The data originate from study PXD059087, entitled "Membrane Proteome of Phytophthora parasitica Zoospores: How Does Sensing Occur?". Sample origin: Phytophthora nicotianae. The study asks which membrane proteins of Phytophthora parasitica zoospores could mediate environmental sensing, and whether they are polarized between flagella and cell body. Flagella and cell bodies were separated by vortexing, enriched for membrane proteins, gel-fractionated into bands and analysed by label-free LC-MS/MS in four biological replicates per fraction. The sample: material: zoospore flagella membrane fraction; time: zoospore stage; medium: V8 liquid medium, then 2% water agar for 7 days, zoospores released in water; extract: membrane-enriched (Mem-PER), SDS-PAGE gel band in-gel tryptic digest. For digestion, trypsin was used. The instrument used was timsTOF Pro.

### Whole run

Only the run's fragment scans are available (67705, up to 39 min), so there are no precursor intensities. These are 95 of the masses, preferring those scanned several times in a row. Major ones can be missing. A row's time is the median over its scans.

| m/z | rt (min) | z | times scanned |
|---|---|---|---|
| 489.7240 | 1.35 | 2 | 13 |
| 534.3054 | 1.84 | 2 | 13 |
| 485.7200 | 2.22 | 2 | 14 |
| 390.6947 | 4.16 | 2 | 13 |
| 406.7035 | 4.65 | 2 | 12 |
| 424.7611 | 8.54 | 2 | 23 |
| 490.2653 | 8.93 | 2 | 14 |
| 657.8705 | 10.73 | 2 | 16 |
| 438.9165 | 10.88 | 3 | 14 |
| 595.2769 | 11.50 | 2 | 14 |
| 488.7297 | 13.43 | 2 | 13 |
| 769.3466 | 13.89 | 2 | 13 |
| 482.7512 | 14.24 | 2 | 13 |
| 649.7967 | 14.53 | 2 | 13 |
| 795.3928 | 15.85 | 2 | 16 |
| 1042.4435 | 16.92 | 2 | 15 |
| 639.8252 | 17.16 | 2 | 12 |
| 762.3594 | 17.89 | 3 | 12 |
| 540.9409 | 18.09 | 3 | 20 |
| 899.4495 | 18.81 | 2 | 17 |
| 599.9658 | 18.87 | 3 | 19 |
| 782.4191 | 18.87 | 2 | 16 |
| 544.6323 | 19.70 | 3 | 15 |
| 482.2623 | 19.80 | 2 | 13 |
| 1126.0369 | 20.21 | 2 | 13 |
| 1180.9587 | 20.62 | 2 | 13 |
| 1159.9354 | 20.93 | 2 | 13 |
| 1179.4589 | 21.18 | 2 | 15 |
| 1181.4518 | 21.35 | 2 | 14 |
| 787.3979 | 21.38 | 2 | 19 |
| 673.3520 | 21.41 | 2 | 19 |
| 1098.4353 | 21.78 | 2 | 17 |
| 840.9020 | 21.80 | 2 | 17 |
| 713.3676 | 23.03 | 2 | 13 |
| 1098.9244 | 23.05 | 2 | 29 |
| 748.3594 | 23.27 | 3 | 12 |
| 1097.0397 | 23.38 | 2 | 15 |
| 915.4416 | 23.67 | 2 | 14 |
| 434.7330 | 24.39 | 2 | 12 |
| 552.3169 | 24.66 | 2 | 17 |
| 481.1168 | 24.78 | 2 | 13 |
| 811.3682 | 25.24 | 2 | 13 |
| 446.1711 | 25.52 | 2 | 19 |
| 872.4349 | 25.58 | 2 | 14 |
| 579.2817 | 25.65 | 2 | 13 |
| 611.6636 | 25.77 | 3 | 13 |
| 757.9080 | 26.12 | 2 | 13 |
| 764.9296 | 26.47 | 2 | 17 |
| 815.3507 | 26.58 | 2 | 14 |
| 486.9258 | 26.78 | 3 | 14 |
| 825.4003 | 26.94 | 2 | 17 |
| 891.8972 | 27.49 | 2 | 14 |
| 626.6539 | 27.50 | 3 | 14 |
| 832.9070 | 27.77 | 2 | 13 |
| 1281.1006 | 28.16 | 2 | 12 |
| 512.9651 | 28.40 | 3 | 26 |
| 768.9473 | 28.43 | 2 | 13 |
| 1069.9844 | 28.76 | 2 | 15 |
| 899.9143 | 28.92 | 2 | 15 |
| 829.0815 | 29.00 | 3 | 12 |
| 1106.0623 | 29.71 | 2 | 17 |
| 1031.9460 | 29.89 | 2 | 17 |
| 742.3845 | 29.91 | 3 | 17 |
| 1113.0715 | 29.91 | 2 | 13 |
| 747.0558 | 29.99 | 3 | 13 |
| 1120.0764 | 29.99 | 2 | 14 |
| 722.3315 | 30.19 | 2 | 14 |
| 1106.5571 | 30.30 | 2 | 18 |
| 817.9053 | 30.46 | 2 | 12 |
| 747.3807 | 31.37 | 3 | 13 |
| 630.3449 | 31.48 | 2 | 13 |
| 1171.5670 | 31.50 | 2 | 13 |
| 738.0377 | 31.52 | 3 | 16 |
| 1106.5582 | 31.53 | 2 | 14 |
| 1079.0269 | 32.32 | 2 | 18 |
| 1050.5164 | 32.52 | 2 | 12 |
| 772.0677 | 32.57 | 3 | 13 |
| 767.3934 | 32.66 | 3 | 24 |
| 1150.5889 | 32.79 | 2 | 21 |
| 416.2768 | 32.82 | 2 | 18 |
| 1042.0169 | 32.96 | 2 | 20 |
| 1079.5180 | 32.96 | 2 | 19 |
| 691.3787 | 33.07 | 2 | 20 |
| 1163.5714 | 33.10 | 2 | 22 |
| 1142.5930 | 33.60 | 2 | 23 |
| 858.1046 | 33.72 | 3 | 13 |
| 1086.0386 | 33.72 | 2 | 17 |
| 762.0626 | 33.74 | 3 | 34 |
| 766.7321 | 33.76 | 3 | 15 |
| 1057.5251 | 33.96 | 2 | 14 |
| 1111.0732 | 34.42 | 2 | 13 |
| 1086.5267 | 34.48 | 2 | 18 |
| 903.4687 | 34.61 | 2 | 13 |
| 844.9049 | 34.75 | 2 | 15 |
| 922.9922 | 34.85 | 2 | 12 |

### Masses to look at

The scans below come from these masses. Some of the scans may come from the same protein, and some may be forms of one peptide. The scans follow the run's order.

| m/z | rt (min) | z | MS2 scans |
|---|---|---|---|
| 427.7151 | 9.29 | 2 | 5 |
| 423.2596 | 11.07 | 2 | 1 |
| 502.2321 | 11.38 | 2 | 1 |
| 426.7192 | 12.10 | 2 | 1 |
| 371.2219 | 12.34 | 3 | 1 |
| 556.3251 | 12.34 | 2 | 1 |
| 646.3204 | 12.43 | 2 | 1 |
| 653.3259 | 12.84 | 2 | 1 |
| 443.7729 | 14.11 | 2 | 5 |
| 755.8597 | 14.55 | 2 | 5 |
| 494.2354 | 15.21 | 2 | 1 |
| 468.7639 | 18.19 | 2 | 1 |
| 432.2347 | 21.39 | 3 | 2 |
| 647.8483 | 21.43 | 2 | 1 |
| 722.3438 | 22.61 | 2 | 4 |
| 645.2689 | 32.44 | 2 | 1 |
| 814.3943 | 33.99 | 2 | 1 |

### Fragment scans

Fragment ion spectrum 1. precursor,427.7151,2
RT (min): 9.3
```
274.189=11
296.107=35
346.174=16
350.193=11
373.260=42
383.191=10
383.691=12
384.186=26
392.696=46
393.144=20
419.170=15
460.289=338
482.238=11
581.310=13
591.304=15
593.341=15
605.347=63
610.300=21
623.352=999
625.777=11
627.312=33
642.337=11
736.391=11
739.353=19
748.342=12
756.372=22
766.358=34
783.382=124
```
Peptide: AC[+57.0215]YSVVR (0.99)
Protein: 40S ribosomal protein S3 (AM587_10010270, A0A0W8DYD6)
What each peak is:
y2 274.189
y3 373.260
y6-H2O^2+ 383.191
y4 460.289
y5-H2O 605.347
y5 623.352
y6-NH3 766.358
y6 783.382

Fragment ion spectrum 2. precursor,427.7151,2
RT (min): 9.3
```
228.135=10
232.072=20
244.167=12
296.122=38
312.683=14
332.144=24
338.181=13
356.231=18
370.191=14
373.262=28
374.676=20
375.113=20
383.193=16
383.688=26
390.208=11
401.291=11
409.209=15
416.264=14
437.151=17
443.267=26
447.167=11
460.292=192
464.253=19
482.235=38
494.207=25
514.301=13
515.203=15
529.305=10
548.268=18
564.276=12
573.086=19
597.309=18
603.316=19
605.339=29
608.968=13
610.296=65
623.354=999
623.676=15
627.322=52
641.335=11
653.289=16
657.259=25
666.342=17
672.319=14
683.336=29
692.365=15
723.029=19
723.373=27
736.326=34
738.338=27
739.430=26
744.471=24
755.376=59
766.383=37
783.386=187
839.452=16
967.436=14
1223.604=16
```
The same precursor as scan 1 and at about the same time. Shared peaks include that scan's y3, y4, y5 and y6.
Peptide: AC[+57.0215]YSVVR (0.99)
Protein: 40S ribosomal protein S3 (AM587_10010270, A0A0W8DYD6)
What each peak is:
b2 232.072
y3-NH3 356.231
y3 373.262
y6-H2O^2+ 383.193
y6-NH3^2+ 383.688
y4-NH3 443.267
y4 460.292
y5-H2O 605.339
y5 623.354
y6 783.386

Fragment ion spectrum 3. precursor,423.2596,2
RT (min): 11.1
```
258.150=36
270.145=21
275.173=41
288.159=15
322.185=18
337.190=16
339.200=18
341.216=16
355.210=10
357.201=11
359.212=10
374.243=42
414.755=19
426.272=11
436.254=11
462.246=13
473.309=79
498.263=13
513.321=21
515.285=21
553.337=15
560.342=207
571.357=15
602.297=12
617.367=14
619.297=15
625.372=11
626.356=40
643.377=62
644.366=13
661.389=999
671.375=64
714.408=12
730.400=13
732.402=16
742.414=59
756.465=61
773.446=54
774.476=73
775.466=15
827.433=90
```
Peptide: ALTSVVQK (0.99)
Protein: 40S ribosomal protein S3 (AM587_10010270, A0A0W8DYD6)
What each peak is:
y2-NH3 258.150
int(TSV-H2O) 270.145
y2 275.173
int(TSV) 288.159
y3 374.243
y4 473.309
b6-H2O 553.337
y5 560.342
y6-H2O 643.377
y6-NH3 644.366
y6 661.389
y7-H2O 756.465
y7 774.476

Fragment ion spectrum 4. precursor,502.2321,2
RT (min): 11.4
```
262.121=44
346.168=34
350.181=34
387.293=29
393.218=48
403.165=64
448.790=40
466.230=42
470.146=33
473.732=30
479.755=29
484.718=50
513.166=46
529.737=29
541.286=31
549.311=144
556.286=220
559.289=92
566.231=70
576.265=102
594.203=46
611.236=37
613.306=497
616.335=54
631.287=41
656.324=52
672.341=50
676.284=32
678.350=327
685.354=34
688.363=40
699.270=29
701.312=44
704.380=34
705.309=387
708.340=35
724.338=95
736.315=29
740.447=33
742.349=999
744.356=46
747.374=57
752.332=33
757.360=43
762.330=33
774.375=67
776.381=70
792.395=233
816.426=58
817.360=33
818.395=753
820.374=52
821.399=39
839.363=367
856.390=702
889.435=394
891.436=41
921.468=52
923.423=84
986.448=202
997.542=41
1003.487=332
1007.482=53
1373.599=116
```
Peptide: FNEGYM[+15.9949]VK (0.99)
Protein: 40S ribosomal protein S3 (AM587_10010270, A0A0W8DYD6)
What each peak is:
b2 262.121
y3 393.218
y5-CH4SO 549.311
y4 556.286
y5 613.306
y6-CH4SO 678.350
y6-H2O 724.338
y6 742.349
y7-CH4SO 792.395
y7-NH3 839.363
y7 856.390
Apparently also in the isolation window: LALEDEQGK/2 at m/z 501.76, with y5 576.265, y6 705.309, y7 818.395, y8 889.435

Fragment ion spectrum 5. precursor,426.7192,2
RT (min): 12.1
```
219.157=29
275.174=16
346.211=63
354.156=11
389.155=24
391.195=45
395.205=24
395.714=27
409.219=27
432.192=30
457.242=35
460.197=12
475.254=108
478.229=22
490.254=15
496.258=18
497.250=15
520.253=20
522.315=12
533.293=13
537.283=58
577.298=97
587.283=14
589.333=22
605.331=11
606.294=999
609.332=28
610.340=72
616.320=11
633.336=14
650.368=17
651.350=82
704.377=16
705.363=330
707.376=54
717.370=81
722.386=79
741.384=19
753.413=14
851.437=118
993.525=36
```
Peptide: FVMEAGAK (0.99)
Protein: 40S ribosomal protein S3 (AM587_10010270, A0A0W8DYD6)
What each peak is:
y3 275.174
y4 346.211
y5-H2O 457.242
y5 475.254
y6 606.294
y7 705.363

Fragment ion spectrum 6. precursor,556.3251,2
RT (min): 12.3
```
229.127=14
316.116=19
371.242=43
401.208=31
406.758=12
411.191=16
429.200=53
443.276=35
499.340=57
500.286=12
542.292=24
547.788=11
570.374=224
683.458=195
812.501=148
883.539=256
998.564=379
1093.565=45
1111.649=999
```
Peptide: IDAEIAKPVR (0.99)
Protein: Uncharacterized protein (L917_17043, W2KEU9)
What each peak is:
int(DAE) 316.116
y3 371.242
a4 401.208
y7^2+ 406.758
b4-H2O 411.191
b4 429.200
y4 499.340
y5 570.374
y6 683.458
y7 812.501
y8 883.539
y9 998.564
precursor 1111.649

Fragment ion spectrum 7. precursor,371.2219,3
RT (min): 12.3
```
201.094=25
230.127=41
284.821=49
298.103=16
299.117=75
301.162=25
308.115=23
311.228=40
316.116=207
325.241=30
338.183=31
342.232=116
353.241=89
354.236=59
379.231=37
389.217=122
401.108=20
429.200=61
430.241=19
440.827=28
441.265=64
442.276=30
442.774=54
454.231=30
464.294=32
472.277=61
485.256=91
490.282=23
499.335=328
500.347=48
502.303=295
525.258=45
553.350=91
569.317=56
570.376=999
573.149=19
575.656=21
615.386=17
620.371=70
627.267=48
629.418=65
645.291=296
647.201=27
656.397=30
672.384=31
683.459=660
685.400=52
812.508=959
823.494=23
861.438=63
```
The same neutral mass as scan 6, in a different charge state and at about the same time. Recurring here: that scan's b4, y4, y5, y6 and y7.
Peptide: IDAEIAKPVR (0.99)
Protein: Uncharacterized protein (L917_17043, W2KEU9)
What each peak is:
int(DAE-H2O) 298.103
int(DAE) 316.116
y6^2+ 342.232
b4 429.200
y8^2+ 442.276
y4 499.335
y5-NH3 553.350
y5 570.376
y6 683.459
y7 812.508

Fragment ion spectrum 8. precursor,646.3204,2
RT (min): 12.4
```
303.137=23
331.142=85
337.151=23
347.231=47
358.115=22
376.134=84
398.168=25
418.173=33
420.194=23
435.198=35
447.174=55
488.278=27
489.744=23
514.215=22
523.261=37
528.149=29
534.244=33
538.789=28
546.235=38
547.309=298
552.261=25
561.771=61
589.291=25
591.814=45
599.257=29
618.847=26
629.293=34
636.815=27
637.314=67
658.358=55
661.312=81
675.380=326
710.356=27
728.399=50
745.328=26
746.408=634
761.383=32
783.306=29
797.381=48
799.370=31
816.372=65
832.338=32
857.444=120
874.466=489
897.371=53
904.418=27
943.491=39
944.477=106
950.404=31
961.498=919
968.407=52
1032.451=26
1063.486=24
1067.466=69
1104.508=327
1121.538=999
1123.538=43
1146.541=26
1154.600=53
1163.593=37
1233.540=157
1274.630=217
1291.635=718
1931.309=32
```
Peptide: GLC[+57.0215]SQAQAESLK (0.99)
Protein: 40S ribosomal protein S3 (AM587_10010270, A0A0W8DYD6)
What each peak is:
b3 331.142
y3 347.231
b4 418.173
b5 546.235
y5 547.309
y10-H2O^2+ 552.261
b6-H2O 599.257
precursor-H2O^2+ 637.314
y6 675.380
y7-H2O 728.399
b7 745.328
y7 746.408
b8 816.372
y8-NH3 857.444
y8 874.466
y9-H2O 943.491
y9-NH3 944.477
y9 961.498
b10 1032.451
y10-NH3 1104.508
y10 1121.538
precursor 1291.635

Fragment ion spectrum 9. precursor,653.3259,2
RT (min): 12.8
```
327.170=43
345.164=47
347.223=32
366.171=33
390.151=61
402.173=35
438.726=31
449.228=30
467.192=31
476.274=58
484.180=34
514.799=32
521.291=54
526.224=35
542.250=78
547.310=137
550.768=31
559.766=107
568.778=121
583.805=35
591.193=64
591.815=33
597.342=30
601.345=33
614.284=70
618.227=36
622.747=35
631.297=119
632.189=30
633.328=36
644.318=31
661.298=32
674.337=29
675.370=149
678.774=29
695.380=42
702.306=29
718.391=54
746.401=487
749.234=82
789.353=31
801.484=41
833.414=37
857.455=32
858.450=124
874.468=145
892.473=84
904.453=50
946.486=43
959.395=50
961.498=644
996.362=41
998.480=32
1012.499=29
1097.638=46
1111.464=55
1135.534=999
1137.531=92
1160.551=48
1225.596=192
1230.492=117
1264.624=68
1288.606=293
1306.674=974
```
Against scan 8, the neutral mass is about 14.01 Da heavier. Shared peaks include scan 8's y3, y5, y6, y7, y8 and y9. Moved by the same mass: scan 8's y10 to 1135.534.
Peptide: GLC[+71.0371]SQAQAESLK (0.90)
Protein: 40S ribosomal protein S3 (AM587_10010270, A0A0W8DYD6)
What each peak is:
b3 345.164
y3 347.223
y4 476.274
y5 547.310
y10-NH3^2+ 559.766
b6 631.297
precursor-H2O^2+ 644.318
y6 675.370
y7 746.401
y8 874.468
y9 961.498
y10 1135.534

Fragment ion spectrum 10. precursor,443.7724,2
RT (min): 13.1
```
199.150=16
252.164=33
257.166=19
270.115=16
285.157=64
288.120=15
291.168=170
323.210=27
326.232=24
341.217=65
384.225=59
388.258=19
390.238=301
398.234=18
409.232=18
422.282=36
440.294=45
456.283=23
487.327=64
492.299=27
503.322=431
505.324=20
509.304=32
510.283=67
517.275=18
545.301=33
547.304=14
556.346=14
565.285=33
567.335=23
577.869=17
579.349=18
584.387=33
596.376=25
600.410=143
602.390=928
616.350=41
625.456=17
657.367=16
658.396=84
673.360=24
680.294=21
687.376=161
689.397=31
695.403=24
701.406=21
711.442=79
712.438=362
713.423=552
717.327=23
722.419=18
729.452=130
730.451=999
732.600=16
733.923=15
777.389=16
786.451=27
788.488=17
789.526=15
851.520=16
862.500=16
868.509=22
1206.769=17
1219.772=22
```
Peptide: GVQVIVSGK (0.99)
Protein: 40S ribosomal protein S3 (AM587_10010270, A0A0W8DYD6)
What each peak is:
y5^2+ 252.164
b3 285.157
y3 291.168
int(QVI) 341.217
b4 384.225
y4 390.238
y5 503.322
b6-NH3 579.349
b6 596.376
y6 602.390
y7-H2O 712.438
y7-NH3 713.423
b8-H2O 722.419
y7 730.451

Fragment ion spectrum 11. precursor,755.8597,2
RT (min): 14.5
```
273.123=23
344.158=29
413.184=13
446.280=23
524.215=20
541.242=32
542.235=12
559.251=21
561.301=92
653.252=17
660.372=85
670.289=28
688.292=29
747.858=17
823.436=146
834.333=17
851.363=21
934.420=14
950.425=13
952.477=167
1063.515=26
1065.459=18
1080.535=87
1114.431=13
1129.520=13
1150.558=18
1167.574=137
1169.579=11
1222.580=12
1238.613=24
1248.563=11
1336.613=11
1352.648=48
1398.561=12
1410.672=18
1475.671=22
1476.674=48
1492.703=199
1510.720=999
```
Peptide: TGNASQEYVDTAVR (0.99)
Protein: 40S ribosomal protein S3 (AM587_10010270, A0A0W8DYD6)
What each peak is:
b3 273.123
b4 344.158
b5-H2O 413.184
y4 446.280
b6-H2O 541.242
b6-NH3 542.235
b6 559.251
y5 561.301
y6 660.372
b7-H2O 670.289
b7 688.292
y7 823.436
b8-NH3 834.333
b8 851.363
b9 950.425
y8 952.477
y9-NH3 1063.515
b10 1065.459
y9 1080.535
y10-NH3 1150.558
y10 1167.574
y11 1238.613
b13 1336.613
y12 1352.648
precursor 1510.720

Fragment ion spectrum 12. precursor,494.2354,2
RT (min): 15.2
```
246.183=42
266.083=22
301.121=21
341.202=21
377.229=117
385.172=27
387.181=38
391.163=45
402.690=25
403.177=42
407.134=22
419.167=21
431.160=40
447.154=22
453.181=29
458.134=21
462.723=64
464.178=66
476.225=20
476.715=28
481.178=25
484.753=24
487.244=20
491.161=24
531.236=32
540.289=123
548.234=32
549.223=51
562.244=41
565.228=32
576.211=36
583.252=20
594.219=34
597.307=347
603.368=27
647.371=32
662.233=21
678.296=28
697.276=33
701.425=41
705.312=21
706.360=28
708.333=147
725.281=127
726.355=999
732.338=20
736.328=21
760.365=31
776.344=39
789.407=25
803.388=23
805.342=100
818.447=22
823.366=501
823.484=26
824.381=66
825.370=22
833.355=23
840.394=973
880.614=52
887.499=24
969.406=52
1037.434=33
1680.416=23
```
Relative to scan 4, this peptide measures about 15.99 Da lighter. Moved by the same mass: scan 4's y3 to 377.229, y4 to 540.289, y5 to 597.307, y6 to 726.355, y7 to 840.394.
Peptide: FNEGYMVK (0.99)
Protein: 40S ribosomal protein S3 (AM587_10010270, A0A0W8DYD6)
What each peak is:
y2 246.183
y3 377.229
b3 391.163
b4-NH3 431.160
int(NEGY) 464.178
int(EGYM) 481.178
y4 540.289
b5-NH3 594.219
y5 597.307
y6-H2O 708.333
y6 726.355
y7-NH3 823.366
y7 840.394

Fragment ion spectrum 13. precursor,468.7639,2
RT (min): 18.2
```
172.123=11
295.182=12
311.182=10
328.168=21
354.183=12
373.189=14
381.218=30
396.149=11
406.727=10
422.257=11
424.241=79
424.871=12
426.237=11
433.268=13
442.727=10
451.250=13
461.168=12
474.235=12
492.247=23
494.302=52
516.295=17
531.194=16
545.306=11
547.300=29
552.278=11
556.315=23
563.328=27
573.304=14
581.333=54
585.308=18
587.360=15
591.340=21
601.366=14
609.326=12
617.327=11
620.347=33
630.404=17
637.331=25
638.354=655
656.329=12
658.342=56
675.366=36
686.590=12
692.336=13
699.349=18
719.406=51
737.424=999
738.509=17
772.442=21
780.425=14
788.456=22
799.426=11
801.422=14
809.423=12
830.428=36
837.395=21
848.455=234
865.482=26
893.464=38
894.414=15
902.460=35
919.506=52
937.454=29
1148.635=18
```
Peptide: AQVGSLSFK (0.99)
Protein: Uncharacterized protein (L917_17043, W2KEU9)
What each peak is:
y3 381.218
y8-H2O^2+ 424.241
y4 494.302
b6 556.315
y5-H2O 563.328
y5 581.333
y6-H2O 620.347
y6 638.354
y7-H2O 719.406
y7 737.424
y8-NH3 848.455
y8 865.482

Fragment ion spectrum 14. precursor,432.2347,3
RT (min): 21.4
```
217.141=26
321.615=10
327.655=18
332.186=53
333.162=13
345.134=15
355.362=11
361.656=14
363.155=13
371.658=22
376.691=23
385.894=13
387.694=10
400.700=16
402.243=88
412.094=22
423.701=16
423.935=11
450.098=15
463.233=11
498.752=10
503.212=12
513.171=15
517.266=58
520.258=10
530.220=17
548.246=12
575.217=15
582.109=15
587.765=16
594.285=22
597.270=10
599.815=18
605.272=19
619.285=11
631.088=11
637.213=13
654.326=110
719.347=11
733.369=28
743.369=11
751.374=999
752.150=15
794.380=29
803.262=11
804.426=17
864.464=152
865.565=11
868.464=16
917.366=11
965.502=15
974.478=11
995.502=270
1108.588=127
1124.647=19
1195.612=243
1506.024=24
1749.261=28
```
Peptide: VSIMLPHDPTGK (0.99)
Protein: 40S ribosomal protein S3 (AM587_10010270, A0A0W8DYD6)
What each peak is:
y4 402.243
int(LPHD) 463.233
y5 517.266
int(PHDPT) 548.246
int(PHDPTG) 605.272
y6 654.326
y7-H2O 733.369
y7 751.374
y8 864.464
y9 995.502
y10 1108.588
y11 1195.612

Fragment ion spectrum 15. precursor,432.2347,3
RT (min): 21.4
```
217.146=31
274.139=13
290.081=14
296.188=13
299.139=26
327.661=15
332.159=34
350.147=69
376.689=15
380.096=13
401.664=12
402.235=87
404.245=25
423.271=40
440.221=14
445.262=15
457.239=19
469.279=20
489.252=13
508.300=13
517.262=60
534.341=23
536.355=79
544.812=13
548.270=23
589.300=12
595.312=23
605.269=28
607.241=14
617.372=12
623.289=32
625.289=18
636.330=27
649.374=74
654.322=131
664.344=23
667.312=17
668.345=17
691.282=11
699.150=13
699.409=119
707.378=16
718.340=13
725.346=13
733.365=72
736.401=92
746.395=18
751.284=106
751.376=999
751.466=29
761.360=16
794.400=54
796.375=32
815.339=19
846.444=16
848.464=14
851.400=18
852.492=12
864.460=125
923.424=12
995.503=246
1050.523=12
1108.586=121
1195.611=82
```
Same precursor as scan 14 and at about the same time. Recurring here: scan 14's y4, y5, y6, y7, y8, y9, y10 and y11.
Peptide: VSIMLPHDPTGK (0.99)
Protein: 40S ribosomal protein S3 (AM587_10010270, A0A0W8DYD6)
What each peak is:
y6^2+ 327.661
int(PHD) 350.147
y4 402.235
y9-H2O^2+ 489.252
y5 517.262
y11-H2O^2+ 589.300
int(PHDPTG) 605.269
y6 654.322
y7-H2O 733.365
y7 751.376
y8-H2O 846.444
y8 864.460
y9 995.503
y10 1108.586
y11 1195.611

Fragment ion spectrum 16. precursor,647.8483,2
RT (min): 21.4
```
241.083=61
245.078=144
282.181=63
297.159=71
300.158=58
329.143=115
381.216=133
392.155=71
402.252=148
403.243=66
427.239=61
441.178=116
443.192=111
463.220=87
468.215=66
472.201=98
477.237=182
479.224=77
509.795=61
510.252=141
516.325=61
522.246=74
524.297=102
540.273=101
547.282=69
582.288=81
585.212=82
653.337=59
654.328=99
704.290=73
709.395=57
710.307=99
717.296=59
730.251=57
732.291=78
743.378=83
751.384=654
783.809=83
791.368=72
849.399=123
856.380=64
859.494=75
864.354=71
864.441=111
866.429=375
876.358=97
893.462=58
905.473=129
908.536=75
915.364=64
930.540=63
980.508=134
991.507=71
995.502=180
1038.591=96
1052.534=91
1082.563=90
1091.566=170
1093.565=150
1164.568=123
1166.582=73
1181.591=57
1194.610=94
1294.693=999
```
The same neutral mass as scan 14, at another charge and at about the same time. The peaks in common include that scan's y6, y7 and y9.
Peptide: VSIMLPHDPTGK (0.99)
Protein: 40S ribosomal protein S3 (AM587_10010270, A0A0W8DYD6)
What each peak is:
b3-H2O 282.181
y6 654.328
y7 751.384
b8 893.462
y9 995.502
b10 1091.566
precursor 1294.693

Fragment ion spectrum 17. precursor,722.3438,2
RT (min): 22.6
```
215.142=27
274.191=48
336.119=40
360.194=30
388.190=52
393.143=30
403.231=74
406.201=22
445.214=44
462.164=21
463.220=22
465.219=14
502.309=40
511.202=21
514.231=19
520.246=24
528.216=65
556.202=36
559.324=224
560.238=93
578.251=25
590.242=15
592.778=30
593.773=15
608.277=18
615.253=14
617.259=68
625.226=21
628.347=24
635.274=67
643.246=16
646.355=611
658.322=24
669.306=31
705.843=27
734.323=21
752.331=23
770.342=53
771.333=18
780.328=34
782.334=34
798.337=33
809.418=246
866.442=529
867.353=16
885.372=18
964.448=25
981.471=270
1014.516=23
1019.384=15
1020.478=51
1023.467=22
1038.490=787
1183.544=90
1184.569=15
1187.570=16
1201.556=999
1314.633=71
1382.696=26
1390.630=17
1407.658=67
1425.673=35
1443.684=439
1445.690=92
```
Peptide: ELYGDGYSGVEVR (0.99)
Protein: 40S ribosomal protein S3 (AM587_10010270, A0A0W8DYD6)
What each peak is:
a2 215.142
y2 274.191
int(YGD) 336.119
b3-H2O 388.190
int(YGDG) 393.143
y3 403.231
b3 406.201
b4-H2O 445.214
b4 463.220
y4 502.309
y5 559.324
b5-H2O 560.238
b5 578.251
y11-NH3^2+ 592.778
b6-H2O 617.259
y6-H2O 628.347
b6 635.274
y6 646.355
a7 770.342
b7-H2O 780.328
b7 798.337
y7 809.418
y8 866.442
b8-H2O 867.353
b8 885.372
y9-NH3 964.448
y9 981.471
y10-H2O 1020.478
y10 1038.490
y11-H2O 1183.544
y11 1201.556
y12 1314.633
precursor 1443.684

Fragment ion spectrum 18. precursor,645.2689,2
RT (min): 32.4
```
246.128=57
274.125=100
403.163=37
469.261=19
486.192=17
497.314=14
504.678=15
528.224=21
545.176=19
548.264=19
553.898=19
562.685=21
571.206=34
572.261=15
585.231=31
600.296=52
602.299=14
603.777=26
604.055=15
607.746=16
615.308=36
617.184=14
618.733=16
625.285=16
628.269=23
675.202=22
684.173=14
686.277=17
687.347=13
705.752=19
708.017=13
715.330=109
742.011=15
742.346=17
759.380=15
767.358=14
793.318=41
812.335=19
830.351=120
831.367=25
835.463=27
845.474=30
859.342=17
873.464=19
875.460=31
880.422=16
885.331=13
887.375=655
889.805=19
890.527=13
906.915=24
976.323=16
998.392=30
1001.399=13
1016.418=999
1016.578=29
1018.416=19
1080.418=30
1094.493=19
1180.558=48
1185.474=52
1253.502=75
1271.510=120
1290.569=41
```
Peptide: SWEGDDMFFR (0.99)
Protein: Uncharacterized protein (L917_17043, W2KEU9)
What each peak is:
a2 246.128
b3 403.163
y3 469.261
y4 600.296
y5 715.330
y6-H2O 812.335
y6 830.351
y7 887.375
y8-H2O 998.392
y8 1016.418
y9-NH3 1185.474

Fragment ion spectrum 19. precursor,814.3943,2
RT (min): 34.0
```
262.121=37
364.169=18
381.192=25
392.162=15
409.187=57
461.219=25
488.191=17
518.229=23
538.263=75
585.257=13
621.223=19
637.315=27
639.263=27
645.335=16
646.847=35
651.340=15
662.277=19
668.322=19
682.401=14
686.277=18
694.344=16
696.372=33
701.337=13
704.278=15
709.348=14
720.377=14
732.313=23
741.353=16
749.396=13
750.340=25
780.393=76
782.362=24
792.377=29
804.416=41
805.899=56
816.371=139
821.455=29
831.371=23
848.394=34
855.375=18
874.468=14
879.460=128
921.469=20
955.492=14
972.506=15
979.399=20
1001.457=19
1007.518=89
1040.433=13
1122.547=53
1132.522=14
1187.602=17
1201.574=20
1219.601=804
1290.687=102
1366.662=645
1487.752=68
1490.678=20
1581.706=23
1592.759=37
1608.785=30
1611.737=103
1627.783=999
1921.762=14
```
Peptide: FNFPDGAVELYAER (0.99)
Protein: 40S ribosomal protein S3 (AM587_10010270, A0A0W8DYD6)
What each peak is:
b2 262.121
a3 381.192
b3-NH3 392.162
b3 409.187
y4 538.263
y5 651.340
y6 780.393
b8-NH3 831.371
b8 848.394
y7 879.460
y9 1007.518
y10 1122.547
y11-H2O 1201.574
y11 1219.601
y12 1366.662
precursor 1627.783

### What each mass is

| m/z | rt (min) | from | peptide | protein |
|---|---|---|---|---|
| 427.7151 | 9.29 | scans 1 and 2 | AC[+57.0215]YSVVR | 40S ribosomal protein S3 (A0A0W8DYD6) |
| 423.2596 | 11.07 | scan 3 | ALTSVVQK | 40S ribosomal protein S3 (A0A0W8DYD6) |
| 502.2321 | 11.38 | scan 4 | FNEGYM[+15.9949]VK | 40S ribosomal protein S3 (A0A0W8DYD6) |
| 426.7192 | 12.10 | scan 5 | FVMEAGAK | 40S ribosomal protein S3 (A0A0W8DYD6) |
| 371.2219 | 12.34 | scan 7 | IDAEIAKPVR | Uncharacterized protein (W2KEU9) |
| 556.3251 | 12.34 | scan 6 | IDAEIAKPVR | Uncharacterized protein (W2KEU9) |
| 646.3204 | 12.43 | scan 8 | GLC[+57.0215]SQAQAESLK | 40S ribosomal protein S3 (A0A0W8DYD6) |
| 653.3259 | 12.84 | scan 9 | GLC[+71.0371]SQAQAESLK | 40S ribosomal protein S3 (A0A0W8DYD6) |
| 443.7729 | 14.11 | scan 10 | GVQVIVSGK | 40S ribosomal protein S3 (A0A0W8DYD6) |
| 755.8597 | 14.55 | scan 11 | TGNASQEYVDTAVR | 40S ribosomal protein S3 (A0A0W8DYD6) |
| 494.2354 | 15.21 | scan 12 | FNEGYMVK | 40S ribosomal protein S3 (A0A0W8DYD6) |
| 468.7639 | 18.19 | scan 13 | AQVGSLSFK | Uncharacterized protein (W2KEU9) |
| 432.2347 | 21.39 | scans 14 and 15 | VSIMLPHDPTGK | 40S ribosomal protein S3 (A0A0W8DYD6) |
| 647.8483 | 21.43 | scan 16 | VSIMLPHDPTGK | 40S ribosomal protein S3 (A0A0W8DYD6) |
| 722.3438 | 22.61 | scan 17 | ELYGDGYSGVEVR | 40S ribosomal protein S3 (A0A0W8DYD6) |
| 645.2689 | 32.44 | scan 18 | SWEGDDMFFR | Uncharacterized protein (W2KEU9) |
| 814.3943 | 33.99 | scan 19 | FNFPDGAVELYAER | 40S ribosomal protein S3 (A0A0W8DYD6) |

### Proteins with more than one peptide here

- Scans 1, 2, 3, 4, 5, 8, 9, 10, 11, 12, 14, 15, 16, 17 and 19: 10 peptides of 40S ribosomal protein S3 (AM587_10010270, A0A0W8DYD6). These scans cover residues 28-40, 68-75, 77-90, 95-106, 118-141, 152-173 and 186-197 of its 246 residues.
- Scans 6, 7, 13 and 18: 3 peptides of Uncharacterized protein (L917_17043, W2KEU9). These scans cover residues 2215-2223 and 2263-2282 of its 2668 residues.